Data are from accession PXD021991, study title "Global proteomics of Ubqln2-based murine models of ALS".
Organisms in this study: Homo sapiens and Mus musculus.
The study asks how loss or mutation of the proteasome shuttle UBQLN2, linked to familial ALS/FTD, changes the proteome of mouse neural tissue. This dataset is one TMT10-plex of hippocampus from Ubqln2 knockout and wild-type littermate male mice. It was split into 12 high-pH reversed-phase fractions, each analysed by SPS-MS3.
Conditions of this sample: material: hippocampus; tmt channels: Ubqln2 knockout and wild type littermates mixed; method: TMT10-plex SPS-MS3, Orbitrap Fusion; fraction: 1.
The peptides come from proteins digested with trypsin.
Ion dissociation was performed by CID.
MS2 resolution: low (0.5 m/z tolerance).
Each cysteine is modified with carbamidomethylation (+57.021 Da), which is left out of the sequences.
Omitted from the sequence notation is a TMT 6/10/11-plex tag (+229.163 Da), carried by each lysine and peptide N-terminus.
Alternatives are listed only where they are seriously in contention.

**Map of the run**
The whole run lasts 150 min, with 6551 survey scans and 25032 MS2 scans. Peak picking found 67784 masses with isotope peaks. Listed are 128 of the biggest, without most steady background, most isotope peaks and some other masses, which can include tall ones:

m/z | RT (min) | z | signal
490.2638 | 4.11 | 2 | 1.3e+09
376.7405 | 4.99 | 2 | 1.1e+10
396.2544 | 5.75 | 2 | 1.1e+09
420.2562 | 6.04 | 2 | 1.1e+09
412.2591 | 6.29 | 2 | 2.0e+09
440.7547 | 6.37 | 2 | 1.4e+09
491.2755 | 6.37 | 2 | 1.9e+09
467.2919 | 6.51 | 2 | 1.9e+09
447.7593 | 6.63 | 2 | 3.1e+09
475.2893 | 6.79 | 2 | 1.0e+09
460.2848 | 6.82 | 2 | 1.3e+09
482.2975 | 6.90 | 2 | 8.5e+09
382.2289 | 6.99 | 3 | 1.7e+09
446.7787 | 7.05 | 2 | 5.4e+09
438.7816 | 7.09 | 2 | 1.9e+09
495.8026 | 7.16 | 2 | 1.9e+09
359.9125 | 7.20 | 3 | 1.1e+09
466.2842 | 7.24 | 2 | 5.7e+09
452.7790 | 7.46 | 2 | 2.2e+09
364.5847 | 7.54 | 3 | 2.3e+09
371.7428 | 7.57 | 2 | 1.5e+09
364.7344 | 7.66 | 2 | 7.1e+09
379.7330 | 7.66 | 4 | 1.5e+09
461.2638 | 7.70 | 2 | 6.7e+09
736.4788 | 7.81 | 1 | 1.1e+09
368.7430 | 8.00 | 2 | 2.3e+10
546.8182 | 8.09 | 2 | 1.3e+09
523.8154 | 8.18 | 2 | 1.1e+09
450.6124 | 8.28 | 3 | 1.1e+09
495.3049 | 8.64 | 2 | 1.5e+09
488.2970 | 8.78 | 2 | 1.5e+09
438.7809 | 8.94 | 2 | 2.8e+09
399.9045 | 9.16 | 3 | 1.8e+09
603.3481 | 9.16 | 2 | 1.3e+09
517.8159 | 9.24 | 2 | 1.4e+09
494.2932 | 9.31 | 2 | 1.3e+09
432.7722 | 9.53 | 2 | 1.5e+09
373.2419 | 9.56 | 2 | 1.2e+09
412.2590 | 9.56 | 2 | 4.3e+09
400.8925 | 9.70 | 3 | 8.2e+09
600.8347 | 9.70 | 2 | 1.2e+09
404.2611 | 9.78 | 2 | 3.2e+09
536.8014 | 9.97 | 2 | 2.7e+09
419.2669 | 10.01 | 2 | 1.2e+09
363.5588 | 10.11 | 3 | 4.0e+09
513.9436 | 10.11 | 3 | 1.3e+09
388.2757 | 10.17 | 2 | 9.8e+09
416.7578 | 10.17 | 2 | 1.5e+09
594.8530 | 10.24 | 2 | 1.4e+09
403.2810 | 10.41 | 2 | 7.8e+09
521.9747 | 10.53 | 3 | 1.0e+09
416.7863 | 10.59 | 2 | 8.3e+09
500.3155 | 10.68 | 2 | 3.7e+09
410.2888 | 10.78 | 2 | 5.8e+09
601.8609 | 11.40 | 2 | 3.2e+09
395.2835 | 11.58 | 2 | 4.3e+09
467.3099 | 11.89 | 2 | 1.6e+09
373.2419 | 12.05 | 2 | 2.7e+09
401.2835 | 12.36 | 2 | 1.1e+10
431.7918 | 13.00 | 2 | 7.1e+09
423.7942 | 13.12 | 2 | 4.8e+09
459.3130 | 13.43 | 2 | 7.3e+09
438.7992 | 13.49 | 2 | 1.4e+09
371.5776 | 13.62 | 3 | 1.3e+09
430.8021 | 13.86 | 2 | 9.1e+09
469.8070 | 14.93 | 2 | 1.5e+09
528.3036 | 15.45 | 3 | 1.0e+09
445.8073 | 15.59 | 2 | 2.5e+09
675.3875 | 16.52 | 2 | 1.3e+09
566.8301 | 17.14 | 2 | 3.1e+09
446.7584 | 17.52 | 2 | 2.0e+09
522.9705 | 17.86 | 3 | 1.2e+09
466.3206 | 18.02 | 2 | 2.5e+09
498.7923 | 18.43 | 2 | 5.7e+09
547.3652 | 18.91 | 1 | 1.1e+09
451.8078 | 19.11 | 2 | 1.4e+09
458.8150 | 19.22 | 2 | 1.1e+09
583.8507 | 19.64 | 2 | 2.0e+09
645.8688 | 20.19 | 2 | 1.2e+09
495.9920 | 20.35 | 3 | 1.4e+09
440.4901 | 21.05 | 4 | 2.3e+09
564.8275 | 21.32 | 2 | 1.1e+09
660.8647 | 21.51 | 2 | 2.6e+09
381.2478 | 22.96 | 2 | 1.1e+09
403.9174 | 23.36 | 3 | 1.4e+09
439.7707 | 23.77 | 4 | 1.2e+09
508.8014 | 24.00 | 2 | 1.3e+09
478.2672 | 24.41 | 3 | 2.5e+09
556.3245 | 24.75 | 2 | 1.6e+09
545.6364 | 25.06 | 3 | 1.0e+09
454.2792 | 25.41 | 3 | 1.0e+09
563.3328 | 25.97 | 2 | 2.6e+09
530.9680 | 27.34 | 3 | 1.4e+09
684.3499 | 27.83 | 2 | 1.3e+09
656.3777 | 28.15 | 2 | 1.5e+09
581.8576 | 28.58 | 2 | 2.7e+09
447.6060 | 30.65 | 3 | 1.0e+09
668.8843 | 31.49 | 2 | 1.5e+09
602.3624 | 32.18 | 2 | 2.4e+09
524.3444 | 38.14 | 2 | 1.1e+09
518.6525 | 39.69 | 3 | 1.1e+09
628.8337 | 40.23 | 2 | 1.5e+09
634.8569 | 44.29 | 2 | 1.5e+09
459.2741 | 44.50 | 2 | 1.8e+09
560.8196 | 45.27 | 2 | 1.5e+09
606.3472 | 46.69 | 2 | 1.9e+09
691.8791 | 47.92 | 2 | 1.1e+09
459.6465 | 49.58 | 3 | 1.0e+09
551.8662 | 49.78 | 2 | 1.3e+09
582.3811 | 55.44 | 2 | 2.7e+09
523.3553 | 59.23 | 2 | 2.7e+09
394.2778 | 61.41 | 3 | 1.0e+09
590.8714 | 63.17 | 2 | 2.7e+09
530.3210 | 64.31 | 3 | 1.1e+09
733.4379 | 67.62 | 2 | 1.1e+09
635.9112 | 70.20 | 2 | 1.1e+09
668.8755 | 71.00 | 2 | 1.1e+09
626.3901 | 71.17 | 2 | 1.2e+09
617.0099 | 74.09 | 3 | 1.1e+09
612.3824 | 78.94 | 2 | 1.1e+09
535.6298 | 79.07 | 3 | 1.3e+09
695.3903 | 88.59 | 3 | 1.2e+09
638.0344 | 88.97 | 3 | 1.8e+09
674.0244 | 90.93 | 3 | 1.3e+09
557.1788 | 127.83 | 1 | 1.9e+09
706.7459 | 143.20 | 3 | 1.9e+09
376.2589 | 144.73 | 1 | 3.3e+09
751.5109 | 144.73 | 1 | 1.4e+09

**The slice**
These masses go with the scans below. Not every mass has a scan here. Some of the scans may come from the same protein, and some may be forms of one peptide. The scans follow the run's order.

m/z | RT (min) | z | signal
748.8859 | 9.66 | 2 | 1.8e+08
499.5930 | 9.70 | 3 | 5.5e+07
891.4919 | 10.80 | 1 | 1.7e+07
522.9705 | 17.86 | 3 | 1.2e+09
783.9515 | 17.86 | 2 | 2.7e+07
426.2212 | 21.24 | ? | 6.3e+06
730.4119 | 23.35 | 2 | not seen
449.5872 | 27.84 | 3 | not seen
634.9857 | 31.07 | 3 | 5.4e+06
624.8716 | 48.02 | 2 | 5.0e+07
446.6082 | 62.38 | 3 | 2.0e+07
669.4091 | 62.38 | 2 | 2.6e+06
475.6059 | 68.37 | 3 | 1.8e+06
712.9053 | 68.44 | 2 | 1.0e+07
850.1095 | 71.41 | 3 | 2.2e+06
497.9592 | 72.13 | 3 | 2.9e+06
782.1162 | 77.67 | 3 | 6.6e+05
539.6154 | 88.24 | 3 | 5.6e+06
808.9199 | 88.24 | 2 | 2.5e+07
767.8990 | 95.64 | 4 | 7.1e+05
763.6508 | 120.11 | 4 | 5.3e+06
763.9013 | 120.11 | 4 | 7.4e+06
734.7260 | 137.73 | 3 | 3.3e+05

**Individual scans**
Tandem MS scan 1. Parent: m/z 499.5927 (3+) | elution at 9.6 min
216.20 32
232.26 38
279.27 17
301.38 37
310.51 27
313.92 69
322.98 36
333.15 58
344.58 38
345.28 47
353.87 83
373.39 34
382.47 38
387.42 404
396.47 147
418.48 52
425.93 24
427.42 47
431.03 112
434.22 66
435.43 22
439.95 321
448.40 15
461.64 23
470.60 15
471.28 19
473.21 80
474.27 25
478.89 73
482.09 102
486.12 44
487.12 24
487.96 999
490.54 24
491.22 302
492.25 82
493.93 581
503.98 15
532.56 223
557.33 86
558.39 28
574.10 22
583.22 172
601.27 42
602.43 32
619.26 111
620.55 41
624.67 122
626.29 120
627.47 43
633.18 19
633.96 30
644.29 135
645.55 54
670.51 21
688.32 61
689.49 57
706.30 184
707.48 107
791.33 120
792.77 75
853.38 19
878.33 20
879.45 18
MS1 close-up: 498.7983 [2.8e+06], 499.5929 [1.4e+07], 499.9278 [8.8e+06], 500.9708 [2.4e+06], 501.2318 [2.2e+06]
Fragment matches: [(333.15, "y3 +TGR"), (434.22, "y4 +T"), (491.22, "y5 +G"), (619.26, "y6 +Q"), (706.30, "y7 +S"), (353.87, "y7(2+)"), (853.38, "y8 +F"), (557.33, "b4"), (644.29, "b5 +S"), (791.33, "b6 +F"), (396.47, "b6(2+)"), (878.33, "b7 +S"), (439.95, "b7(2+)"), (532.56, "b9(2+) +QG"), (583.22, "b10(2+) +T"), (473.21, "y5-H2O"), (601.27, "y6-H2O"), (688.32, "y7-H2O"), (626.29, "b5-H2O"), (387.42, "b6-H2O(2+)"), (493.93, "parent-H2O(3+)"), (492.25, "y5+i"), (558.39, "b4+i"), (627.47, "b5-H2O+i"), (707.48, "y7+i")]
Peptide: AAGQSFSQGTTGR
Match probability: 99%
Protein: Catenin delta-2 (Ctnnd2, O35927)

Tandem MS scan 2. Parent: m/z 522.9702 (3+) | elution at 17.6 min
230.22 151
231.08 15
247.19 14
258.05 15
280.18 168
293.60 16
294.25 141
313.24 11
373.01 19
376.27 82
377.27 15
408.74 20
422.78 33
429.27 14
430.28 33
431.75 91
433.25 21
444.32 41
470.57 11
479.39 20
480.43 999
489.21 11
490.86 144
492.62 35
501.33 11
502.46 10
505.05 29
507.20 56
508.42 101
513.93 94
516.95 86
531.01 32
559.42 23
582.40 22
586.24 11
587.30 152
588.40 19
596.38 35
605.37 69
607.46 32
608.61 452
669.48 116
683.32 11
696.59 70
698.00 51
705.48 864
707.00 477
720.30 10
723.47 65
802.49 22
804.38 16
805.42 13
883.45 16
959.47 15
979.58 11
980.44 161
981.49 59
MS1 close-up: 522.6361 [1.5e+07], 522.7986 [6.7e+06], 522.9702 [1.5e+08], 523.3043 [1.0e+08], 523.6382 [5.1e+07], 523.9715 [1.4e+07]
Fragment matches: [(376.27, "y1 +K"), (507.20, "y2 +M"), (608.61, "y3 +T"), (723.47, "y4 +D"), (980.44, "y6 +PC"), (490.86, "y6(2+)"), (294.25, "b1(2+) +K"), (422.78, "b3(2+) +PC"), (480.43, "b4(2+) +D"), (531.01, "b5(2+) +T"), (596.38, "b6(2+) +M"), (433.25, "y5-H2O(2+)"), (559.42, "a1"), (587.30, "b1 or b6-H2O(2+)"), (516.95, "parent-H2O(3+)"), (377.27, "y1+i"), (981.49, "y6+i")]
Peptide: KPCDTMK
Match probability: 99%
Protein: Glutamate receptor 2 (Gria2, P23819) (or a close relative)

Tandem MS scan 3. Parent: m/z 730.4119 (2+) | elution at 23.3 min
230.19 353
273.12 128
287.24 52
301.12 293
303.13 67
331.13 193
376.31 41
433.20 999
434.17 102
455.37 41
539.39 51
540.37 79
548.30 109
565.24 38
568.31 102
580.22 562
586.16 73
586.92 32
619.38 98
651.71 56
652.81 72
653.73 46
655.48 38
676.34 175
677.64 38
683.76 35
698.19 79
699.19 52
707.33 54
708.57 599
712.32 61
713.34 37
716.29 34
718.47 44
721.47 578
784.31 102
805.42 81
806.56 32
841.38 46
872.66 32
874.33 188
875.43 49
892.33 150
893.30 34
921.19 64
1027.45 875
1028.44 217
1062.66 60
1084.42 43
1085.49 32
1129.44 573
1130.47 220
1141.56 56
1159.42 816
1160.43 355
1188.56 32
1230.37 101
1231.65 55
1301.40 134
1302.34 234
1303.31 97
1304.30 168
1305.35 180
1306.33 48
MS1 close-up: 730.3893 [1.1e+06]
Fragment matches: [(376.31, "y1 +K"), (433.20, "y2 +G"), (548.30, "y3 +N(+0.98)"), (676.34, "y4 +Q"), (805.42, "y5 +E"), (892.33, "y6 +S"), (1159.42, "y9 +PGL"), (580.22, "y9(2+)"), (301.12, "b1 +A"), (568.31, "b4 +PGL"), (784.31, "b6 +SE"), (1027.45, "b8 +QN(+0.98)"), (1084.42, "b9 +G"), (874.33, "y6-H2O"), (1141.56, "y9-H2O"), (273.12, "a1"), (540.37, "a4"), (721.47, "parent-H2O(2+)"), (434.17, "y2+i"), (806.56, "y5+i"), (893.30, "y6+i"), (1028.44, "b8+i"), (1085.49, "b9+i"), (1160.43, "y9+i")]
Peptide: APGLSEQN(+0.98)GK
Match probability: 99%
Protein: Regulating synaptic membrane exocytosis protein 1 (Rims1, Q99NE5)

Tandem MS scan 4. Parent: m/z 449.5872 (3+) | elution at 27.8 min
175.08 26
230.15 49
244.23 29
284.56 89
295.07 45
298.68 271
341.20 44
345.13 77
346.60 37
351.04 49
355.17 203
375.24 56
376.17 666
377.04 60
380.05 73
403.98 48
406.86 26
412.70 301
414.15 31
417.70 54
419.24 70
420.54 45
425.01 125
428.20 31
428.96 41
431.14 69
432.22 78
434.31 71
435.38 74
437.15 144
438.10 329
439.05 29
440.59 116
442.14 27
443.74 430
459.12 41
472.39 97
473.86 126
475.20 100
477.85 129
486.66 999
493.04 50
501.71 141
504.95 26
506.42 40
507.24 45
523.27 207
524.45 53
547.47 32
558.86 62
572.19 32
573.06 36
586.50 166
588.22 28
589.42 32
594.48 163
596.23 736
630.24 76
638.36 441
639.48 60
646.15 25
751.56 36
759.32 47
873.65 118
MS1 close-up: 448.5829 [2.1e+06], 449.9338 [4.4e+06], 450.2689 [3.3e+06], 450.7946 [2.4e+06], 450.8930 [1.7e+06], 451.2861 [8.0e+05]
Fragment matches: [(376.17, "y1 +K"), (523.27, "y2 +F"), (638.36, "y3 +D"), (501.71, "y6(2+) +NHI"), (345.13, "b1 +D"), (459.12, "b2 +N"), (596.23, "b3 +H"), (298.68, "b3(2+)"), (355.17, "b4(2+) +I"), (412.70, "b5(2+) +D"), (486.66, "b6(2+) +F"), (442.14, "b2-NH3"), (431.14, "a2"), (443.74, "parent-H2O(3+)"), (377.04, "y1+i"), (524.45, "y2+i"), (639.48, "y3+i")]
Peptide: DNHIDFK
Match probability: 98%
Protein: Ubiquitin carboxyl-terminal hydrolase 32 (Usp32, F8VPZ3)

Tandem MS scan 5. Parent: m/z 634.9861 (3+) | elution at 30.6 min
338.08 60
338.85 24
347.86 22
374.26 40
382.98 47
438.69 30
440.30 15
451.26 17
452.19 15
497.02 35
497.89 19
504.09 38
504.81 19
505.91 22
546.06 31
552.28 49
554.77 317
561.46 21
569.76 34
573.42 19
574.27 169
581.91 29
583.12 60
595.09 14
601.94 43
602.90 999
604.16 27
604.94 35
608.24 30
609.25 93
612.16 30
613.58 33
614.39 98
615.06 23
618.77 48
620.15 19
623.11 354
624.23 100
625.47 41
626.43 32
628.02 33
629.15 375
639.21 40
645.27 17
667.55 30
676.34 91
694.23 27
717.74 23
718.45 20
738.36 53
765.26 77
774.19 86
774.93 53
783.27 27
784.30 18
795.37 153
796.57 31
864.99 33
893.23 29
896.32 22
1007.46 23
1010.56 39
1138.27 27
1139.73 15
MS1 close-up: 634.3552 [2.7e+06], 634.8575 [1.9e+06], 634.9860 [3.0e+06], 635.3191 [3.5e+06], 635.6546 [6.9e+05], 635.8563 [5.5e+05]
Fragment matches: [(338.08, "y2 +YR"), (552.28, "y4 +TL"), (639.21, "y5 +S"), (738.36, "y6 +V"), (795.37, "y7 +G"), (1010.56, "y9 +NT"), (505.91, "y9(2+)"), (569.76, "y10(2+) +Q"), (694.23, "b4"), (765.26, "b5 +A"), (1007.46, "b7 +QN"), (554.77, "b8(2+) +T"), (864.99, "b14(2+)"), (574.27, "b9-H2O(2+)"), (774.19, "b13-H2O(2+)"), (676.34, "b11(2+) or b4-H2O"), (629.15, "parent-H2O(3+)")]
Peptide: DTM(+15.99)TAQNTGVSTLYR
Match probability: 99%
Protein: Catenin delta-2 (Ctnnd2, O35927)

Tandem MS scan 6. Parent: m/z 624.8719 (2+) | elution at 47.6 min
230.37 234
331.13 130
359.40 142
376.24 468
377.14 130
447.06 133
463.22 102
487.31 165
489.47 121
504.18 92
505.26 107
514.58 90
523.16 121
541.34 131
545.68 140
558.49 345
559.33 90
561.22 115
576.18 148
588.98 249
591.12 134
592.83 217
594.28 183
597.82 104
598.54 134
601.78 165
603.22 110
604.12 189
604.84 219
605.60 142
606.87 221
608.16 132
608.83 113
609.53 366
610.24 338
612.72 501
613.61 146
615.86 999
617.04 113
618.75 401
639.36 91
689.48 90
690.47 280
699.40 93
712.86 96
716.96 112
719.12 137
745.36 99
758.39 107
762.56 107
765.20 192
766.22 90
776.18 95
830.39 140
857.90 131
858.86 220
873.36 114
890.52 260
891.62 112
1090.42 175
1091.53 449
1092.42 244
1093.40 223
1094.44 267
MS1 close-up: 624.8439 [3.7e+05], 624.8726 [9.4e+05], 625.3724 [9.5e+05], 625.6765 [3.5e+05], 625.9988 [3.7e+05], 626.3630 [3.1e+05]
Fragment matches: no ion series assigned
Peptide: unknown

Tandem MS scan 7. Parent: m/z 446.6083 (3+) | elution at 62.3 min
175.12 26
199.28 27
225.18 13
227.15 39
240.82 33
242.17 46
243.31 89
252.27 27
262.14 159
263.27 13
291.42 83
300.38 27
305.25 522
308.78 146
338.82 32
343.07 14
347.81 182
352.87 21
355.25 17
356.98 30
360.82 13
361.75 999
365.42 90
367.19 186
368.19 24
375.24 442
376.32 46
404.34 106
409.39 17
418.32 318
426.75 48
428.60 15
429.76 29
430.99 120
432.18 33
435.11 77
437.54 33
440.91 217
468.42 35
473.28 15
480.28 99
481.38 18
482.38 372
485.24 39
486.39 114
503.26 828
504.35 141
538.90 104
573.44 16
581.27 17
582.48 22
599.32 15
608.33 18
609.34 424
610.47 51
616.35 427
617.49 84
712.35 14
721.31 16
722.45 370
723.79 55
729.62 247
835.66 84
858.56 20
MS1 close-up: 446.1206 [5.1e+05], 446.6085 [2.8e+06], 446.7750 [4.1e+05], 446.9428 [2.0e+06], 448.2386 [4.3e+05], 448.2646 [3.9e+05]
Fragment matches: [(175.12, "y1 +R"), (262.14, "y2 +S"), (375.24, "y3 +L"), (503.26, "y4 +Q"), (252.27, "y4(2+)"), (616.35, "y5 +L"), (308.78, "y5(2+)"), (365.42, "y6(2+) +I"), (858.56, "y7 +E"), (429.76, "y7(2+)"), (486.39, "y8(2+) +L"), (367.19, "b1 +H"), (480.28, "b2 +L"), (240.82, "b2(2+)"), (609.34, "b3 +E"), (305.25, "b3(2+)"), (722.45, "b4 +I"), (361.75, "b4(2+)"), (835.66, "b5 +L"), (418.32, "b5(2+)"), (482.38, "b6(2+) +Q"), (538.90, "b7(2+) +L"), (582.48, "b8(2+) +S"), (485.24, "y4-H2O"), (243.31, "y4-H2O(2+)"), (440.91, "parent-H2O(3+)"), (368.19, "b1+i"), (376.32, "y3+i"), (481.38, "b2+i"), (504.35, "y4+i"), (610.47, "b3+i"), (617.49, "y5+i")]
Peptide: HLEILQLSR
Match probability: 99%
Protein: Leucine-rich repeat-containing protein 4C (Lrrc4c, Q8C031)

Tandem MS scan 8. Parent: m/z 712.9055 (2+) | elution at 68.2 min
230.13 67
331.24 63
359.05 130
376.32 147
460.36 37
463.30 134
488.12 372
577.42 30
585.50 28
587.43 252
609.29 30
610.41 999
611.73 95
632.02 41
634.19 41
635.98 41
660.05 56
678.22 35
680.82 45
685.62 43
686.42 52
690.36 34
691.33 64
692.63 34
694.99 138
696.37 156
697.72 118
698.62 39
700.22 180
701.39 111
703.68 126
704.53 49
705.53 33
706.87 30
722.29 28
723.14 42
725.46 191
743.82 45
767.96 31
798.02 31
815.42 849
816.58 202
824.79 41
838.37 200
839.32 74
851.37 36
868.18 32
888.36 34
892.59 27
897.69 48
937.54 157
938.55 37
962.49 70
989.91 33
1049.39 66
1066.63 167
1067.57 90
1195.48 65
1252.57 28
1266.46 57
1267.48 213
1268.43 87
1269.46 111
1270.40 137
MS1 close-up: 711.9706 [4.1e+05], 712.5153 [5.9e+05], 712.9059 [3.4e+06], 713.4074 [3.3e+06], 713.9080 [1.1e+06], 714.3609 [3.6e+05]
Fragment matches: [(376.32, "y1 +K"), (463.30, "y2 +S"), (610.41, "y3 +F"), (725.46, "y4 +D"), (838.37, "y5 +I"), (937.54, "y6 +V"), (1066.63, "y7 +E"), (359.05, "b1 +E"), (488.12, "b2 +E"), (587.43, "b3 +V"), (700.22, "b4 +I"), (815.42, "b5 +D"), (962.49, "b6 +F"), (331.24, "a1"), (703.68, "parent-H2O(2+)"), (816.58, "b5+i"), (839.32, "y5+i"), (938.55, "y6+i"), (1067.57, "y7+i")]
Peptide: EEVIDFSK
Match probability: 99%
Protein: Glutamate receptor 2 (Gria2, P23819) (or a close relative)

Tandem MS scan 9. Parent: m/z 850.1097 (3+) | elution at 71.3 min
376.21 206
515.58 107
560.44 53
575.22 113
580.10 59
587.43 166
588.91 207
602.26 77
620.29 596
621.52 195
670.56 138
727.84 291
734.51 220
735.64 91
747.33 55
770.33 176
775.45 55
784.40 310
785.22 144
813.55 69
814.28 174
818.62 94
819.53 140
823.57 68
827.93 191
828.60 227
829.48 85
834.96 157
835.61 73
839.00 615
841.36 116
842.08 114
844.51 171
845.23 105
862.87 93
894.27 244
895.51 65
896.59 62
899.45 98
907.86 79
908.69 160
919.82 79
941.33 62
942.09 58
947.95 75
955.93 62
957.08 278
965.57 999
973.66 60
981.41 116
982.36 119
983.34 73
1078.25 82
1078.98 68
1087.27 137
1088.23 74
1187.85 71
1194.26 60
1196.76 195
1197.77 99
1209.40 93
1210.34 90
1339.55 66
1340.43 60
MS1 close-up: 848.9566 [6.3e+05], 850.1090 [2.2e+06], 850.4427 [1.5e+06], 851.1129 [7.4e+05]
Fragment matches: [(376.21, "y1 +K"), (620.29, "y3 +PF"), (734.51, "y4 +N"), (894.27, "y5 +C"), (1209.40, "y8 +NNS"), (587.43, "b1 +K"), (813.55, "b3 +PE"), (515.58, "b5(2+) +ES"), (588.91, "b6(2+) +F"), (1339.55, "b7 +Y"), (670.56, "b7(2+)"), (727.84, "b8(2+) +N"), (784.40, "b9(2+) +N"), (827.93, "b10(2+) +S"), (907.86, "b11(2+) +C"), (1087.27, "b14(2+) +NPF"), (602.26, "y3-H2O"), (775.45, "b9-H2O(2+)"), (955.93, "b12-H2O(2+)"), (981.41, "y6 or y14(2+)"), (735.64, "y4+i"), (1340.43, "b7+i")]
Peptide: KPEESFYNNSCNPFK
Match probability: 99%
Protein: EH domain-binding protein 1 (Ehbp1, Q69ZW3)

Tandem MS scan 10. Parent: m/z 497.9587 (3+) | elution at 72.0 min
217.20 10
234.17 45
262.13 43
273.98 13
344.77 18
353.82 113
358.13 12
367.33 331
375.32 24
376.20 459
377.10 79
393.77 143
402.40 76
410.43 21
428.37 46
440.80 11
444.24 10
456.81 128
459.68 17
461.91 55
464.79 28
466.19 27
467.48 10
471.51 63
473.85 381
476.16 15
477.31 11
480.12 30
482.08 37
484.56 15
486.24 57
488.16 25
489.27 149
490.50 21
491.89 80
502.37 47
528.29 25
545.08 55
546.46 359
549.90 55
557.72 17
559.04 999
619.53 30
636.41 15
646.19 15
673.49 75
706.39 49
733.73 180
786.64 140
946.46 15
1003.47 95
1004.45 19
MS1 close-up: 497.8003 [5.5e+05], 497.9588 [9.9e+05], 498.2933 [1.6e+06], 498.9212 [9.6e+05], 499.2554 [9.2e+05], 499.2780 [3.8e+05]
Fragment matches: [(376.20, "y1 +K"), (489.27, "y2 +L"), (546.46, "y3 +G"), (706.39, "y4 +C"), (353.82, "y4(2+)"), (410.43, "y5(2+) +L"), (673.49, "b4"), (786.64, "b5 +L"), (393.77, "b5(2+)"), (473.85, "b6(2+) +C"), (1003.47, "b7 +G"), (559.04, "b8(2+) +L"), (464.79, "b6-H2O(2+)"), (549.90, "b8-H2O(2+)"), (491.89, "parent-H2O(3+)"), (377.10, "y1+i"), (1004.45, "b7+i")]
Peptide: QLSDLCGLK
Match probability: 99%
Protein: Ubiquitin carboxyl-terminal hydrolase 32 (Usp32, F8VPZ3)

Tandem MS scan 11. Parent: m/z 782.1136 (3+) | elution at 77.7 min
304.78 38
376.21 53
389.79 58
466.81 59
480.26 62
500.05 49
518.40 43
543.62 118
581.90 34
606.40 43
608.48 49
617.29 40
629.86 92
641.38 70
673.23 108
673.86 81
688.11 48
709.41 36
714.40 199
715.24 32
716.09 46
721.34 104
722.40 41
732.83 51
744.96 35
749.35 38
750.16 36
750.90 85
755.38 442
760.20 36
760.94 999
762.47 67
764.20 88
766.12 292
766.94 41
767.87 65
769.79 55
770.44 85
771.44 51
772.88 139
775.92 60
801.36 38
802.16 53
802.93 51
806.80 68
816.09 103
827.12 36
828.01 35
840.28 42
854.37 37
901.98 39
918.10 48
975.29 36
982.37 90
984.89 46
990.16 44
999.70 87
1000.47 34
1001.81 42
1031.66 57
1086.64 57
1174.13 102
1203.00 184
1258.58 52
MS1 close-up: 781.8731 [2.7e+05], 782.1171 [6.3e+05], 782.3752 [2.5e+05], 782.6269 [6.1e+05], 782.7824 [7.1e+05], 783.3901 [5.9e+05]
Fragment matches: [(376.21, "y1 +K"), (617.29, "y4 +GAL"), (714.40, "y5 +P"), (801.36, "y6 +S"), (999.70, "y8 +PT"), (1086.64, "y9 +S"), (1258.58, "b9"), (629.86, "b9(2+)"), (673.23, "b10(2+) +S"), (772.88, "b12(2+) +PT"), (816.09, "b13(2+) +S"), (543.62, "y9(2+) or y3-NH3"), (715.24, "y5+i")]
Peptide: M(+15.99)ERPSISVISPTSPGALK
Match probability: 99%
Protein: Regulating synaptic membrane exocytosis protein 1 (Rims1, Q99NE5)

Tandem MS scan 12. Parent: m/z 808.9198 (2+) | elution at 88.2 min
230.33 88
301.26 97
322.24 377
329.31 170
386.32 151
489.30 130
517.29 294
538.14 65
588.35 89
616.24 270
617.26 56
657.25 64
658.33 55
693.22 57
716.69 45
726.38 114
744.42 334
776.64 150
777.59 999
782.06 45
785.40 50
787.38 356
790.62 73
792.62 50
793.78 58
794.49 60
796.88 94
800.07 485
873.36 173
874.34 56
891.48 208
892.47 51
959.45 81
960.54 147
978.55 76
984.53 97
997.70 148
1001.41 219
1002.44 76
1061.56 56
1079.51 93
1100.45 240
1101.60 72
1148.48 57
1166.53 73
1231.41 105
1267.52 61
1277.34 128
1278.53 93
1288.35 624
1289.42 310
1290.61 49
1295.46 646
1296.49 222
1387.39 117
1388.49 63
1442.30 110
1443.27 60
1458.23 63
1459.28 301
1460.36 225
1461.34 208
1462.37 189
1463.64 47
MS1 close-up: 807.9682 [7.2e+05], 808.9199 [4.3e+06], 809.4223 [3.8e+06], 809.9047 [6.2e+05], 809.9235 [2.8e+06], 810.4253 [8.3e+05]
Fragment matches: [(322.24, "y2 +FR"), (538.14, "y4 +SE"), (873.36, "y7 +FST"), (1001.41, "y8 +Q"), (1100.45, "y9 +V"), (1231.41, "y10 +M"), (1288.35, "y11 +G"), (329.31, "b1 +V"), (386.32, "b2 +G"), (517.29, "b3 +M"), (744.42, "b5 +VQ"), (891.48, "b6 +F"), (978.55, "b7 +S"), (1079.51, "b8 +T"), (1166.53, "b9 +S"), (1295.46, "b10 +E"), (984.53, "y8-NH3"), (960.54, "b7-H2O"), (1061.56, "b8-H2O"), (1148.48, "b9-H2O"), (301.26, "a1"), (489.30, "a3"), (588.35, "a4"), (616.24, "b4 or y10(2+)"), (726.38, "y6 or b5-H2O"), (800.07, "parent-H2O(2+)"), (892.47, "b6+i"), (1002.44, "y8+i"), (1101.60, "y9+i"), (1289.42, "y11+i"), (1296.49, "b10+i")]
Peptide: VGMVQFSTSEFR
Match probability: 99%
Protein: Glutamate receptor 2 (Gria2, P23819)

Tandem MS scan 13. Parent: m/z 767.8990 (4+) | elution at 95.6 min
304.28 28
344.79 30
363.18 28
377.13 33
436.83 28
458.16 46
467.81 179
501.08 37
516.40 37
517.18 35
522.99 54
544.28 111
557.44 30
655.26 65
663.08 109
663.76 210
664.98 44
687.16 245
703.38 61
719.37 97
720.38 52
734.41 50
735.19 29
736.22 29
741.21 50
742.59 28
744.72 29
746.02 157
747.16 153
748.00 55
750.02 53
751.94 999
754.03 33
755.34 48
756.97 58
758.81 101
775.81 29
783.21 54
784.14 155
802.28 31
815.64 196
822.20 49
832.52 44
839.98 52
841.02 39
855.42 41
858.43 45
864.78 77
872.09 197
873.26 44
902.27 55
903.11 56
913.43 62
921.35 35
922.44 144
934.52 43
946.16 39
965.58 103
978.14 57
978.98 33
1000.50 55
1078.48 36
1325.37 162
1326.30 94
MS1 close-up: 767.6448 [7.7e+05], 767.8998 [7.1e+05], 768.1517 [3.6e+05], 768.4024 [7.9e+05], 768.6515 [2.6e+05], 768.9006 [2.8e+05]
Fragment matches: [(663.08, "y5"), (913.43, "y7 +HL"), (1000.50, "y8 +S"), (1325.37, "y11 +PDL"), (663.76, "y11(2+)"), (784.14, "y13(2+) +EL"), (734.41, "b5"), (934.52, "b7 +TV"), (467.81, "b7(2+)"), (687.16, "b11(2+)"), (815.64, "b13(2+) +QE"), (872.09, "b14(2+) +L"), (978.14, "b16(2+) +PD"), (544.28, "y4-H2O"), (1326.30, "y11+i")]
Peptide: GPRPPTVPPPM(+15.99)QELPDLSHLTEEER selected as M+1
Match probability: 90%
Protein: Regulating synaptic membrane exocytosis protein 1 (Rims1, Q99NE5)

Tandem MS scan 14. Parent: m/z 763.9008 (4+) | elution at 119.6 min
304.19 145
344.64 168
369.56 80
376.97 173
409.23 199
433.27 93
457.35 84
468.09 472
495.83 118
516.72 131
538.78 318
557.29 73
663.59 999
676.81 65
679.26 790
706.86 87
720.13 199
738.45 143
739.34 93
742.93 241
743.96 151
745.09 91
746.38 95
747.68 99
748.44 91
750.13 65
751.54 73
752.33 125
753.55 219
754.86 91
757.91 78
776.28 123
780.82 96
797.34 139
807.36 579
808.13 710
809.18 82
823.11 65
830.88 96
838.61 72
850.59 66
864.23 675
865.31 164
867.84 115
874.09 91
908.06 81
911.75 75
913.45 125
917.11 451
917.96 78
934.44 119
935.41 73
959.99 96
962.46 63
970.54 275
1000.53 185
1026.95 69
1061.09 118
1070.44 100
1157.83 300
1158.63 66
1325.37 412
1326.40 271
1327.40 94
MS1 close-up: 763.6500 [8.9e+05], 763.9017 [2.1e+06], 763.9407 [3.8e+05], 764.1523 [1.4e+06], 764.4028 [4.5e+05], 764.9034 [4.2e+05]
Fragment matches: [(304.19, "y2 +ER"), (433.27, "y3 +E"), (776.28, "y6 +LTE"), (913.45, "y7 +H"), (457.35, "y7(2+)"), (1000.53, "y8 +S"), (557.29, "y9(2+) +L"), (1325.37, "y11 +PD"), (720.13, "y12(2+) +L"), (962.46, "y16(2+)"), (706.86, "y18(3+) +PP"), (934.44, "b7"), (468.09, "b7(2+)"), (516.72, "b8(2+) +P"), (679.26, "b11(2+) +PPM"), (742.93, "b12(2+) +Q"), (807.36, "b13(2+) +E"), (864.23, "b14(2+) +L"), (1026.95, "b17(2+) +PDL"), (1070.44, "b18(2+) +S"), (797.34, "b20(3+) +HL"), (874.09, "b22(3+) +TE"), (917.11, "b23(3+) +E"), (959.99, "b24(3+) +E"), (1061.09, "b18-H2O(2+)"), (663.59, "y11(2+) or y5"), (935.41, "b7+i"), (1326.40, "y11+i")]
Peptide: GPRPPTVPPPMQELPDLSHLTEEER selected as M+1
Match probability: 98%
Protein: Regulating synaptic membrane exocytosis protein 1 (Rims1, Q99NE5)

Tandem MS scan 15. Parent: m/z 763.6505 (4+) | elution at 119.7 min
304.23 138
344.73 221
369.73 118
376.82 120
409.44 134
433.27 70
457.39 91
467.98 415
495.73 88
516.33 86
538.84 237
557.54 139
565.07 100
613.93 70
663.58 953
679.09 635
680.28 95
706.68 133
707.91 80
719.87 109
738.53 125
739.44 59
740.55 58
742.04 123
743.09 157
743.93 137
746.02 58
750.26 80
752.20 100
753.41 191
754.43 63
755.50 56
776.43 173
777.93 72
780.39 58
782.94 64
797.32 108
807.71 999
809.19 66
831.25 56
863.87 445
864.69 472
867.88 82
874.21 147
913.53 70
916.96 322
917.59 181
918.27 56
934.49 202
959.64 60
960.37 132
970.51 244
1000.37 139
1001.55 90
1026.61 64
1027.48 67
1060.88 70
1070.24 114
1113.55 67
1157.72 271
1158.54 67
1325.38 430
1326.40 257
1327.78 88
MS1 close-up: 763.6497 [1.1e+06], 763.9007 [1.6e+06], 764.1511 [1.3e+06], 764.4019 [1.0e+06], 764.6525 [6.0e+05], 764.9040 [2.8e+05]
Fragment matches: [(304.23, "y2 +ER"), (433.27, "y3 +E"), (776.43, "y6 +LTE"), (913.53, "y7 +H"), (457.39, "y7(2+)"), (1000.37, "y8 +S"), (1113.55, "y9 +L"), (557.54, "y9(2+)"), (1325.38, "y11 +PD"), (719.87, "y12(2+) +L"), (934.49, "b7"), (467.98, "b7(2+)"), (516.33, "b8(2+) +P"), (565.07, "b9(2+) +P"), (679.09, "b11(2+) +PM"), (743.09, "b12(2+) +Q"), (807.71, "b13(2+) +E"), (863.87, "b14(2+) +L"), (970.51, "b16(2+) +PD"), (1026.61, "b17(2+) +L"), (1070.24, "b18(2+) +S"), (797.32, "b20(3+) +HL"), (916.96, "b23(3+) +TEE"), (917.59, "b7-NH3"), (663.58, "y11(2+) or y5"), (1001.55, "y8+i"), (1326.40, "y11+i")]
Peptide: GPRPPTVPPPMQELPDLSHLTEEER
Match probability: 98%
Protein: Regulating synaptic membrane exocytosis protein 1 (Rims1, Q99NE5)

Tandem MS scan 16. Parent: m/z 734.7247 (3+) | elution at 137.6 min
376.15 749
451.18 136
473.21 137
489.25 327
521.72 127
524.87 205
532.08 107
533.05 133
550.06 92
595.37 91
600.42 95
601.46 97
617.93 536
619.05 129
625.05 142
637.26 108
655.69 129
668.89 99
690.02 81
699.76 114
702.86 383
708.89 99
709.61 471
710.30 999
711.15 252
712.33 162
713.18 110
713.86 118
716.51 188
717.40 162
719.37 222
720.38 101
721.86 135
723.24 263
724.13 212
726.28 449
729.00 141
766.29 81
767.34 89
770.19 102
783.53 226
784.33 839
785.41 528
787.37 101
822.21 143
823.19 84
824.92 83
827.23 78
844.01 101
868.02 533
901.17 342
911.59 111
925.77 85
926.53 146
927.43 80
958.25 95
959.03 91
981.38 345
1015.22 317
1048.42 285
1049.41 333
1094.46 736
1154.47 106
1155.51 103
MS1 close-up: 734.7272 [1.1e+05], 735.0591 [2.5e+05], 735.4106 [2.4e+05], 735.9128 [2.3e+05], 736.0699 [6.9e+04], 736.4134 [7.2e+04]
Fragment matches: [(451.18, "y3 +YIR"), (637.26, "y5 +SV"), (1048.42, "y8 +PQW"), (524.87, "y8(2+)"), (710.30, "y11(2+) +PCL"), (784.33, "b6"), (1154.47, "b9 +PCL"), (783.53, "b12(2+) +PQW"), (827.23, "b13(2+) +S"), (958.25, "b15(2+) +VY"), (729.00, "parent-H2O(3+)"), (785.41, "b6+i")]
Peptide: SLPEGAPCLPQWSVYIR
Match probability: 90%
Protein: Catenin delta-2 (Ctnnd2, O35927)

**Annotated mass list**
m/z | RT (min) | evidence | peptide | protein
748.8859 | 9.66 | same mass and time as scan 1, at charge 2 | AAGQSFSQGTTGR | Ctnnd2
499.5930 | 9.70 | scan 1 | AAGQSFSQGTTGR | Ctnnd2
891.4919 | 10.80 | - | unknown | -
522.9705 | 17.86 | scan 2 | KPCDTMK | Gria2 (or a close relative)
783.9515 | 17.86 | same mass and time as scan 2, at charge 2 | KPCDTMK | Gria2 (or a close relative)
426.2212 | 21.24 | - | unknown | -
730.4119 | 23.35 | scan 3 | APGLSEQN(+0.98)GK | Rims1
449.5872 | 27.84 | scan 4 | DNHIDFK | Usp32
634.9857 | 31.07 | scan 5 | DTM(+15.99)TAQNTGVSTLYR | Ctnnd2
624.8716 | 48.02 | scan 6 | unknown | -
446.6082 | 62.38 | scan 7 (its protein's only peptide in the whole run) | HLEILQLSR | Lrrc4c (rests on one peptide)
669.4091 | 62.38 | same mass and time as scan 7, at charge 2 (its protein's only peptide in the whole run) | HLEILQLSR | Lrrc4c (rests on one peptide)
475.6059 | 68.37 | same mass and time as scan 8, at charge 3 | EEVIDFSK | Gria2 (or a close relative)
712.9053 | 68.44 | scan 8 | EEVIDFSK | Gria2 (or a close relative)
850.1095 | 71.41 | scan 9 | KPEESFYNNSCNPFK | Ehbp1
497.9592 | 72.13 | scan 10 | QLSDLCGLK | Usp32
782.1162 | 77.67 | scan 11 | M(+15.99)ERPSISVISPTSPGALK | Rims1
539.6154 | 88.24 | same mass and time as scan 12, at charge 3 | VGMVQFSTSEFR | Gria2
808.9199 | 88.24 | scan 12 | VGMVQFSTSEFR | Gria2
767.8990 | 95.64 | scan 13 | GPRPPTVPPPM(+15.99)QELPDLSHLTEEER selected as M+1 | Rims1
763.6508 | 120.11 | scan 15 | GPRPPTVPPPMQELPDLSHLTEEER | Rims1
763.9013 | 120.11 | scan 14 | GPRPPTVPPPMQELPDLSHLTEEER selected as M+1 | Rims1
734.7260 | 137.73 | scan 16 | SLPEGAPCLPQWSVYIR | Ctnnd2

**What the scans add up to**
- Scans 1, 5 and 16: 3 peptides of Catenin delta-2 (Ctnnd2, O35927). These scans cover residues 197-209, 891-907 and 1133-1147 of its 1247 residues.
- Scans 2, 8 and 12: 3 peptides of Glutamate receptor 2 (Gria2, P23819). These scans cover residues 46-57, 507-514 and 737-743 of its 883 residues. 2 of the peptides could also come from a close relative.
- Scans 3, 11, 13, 14 and 15: 3 peptides of Regulating synaptic membrane exocytosis protein 1 (Rims1, Q99NE5). These scans cover residues 9-33, 296-305 and 554-571 of its 1463 residues.
- Scans 4 and 10: 2 peptides of Ubiquitin carboxyl-terminal hydrolase 32 (Usp32, F8VPZ3). These scans cover residues 245-251 and 952-960 of its 1604 residues.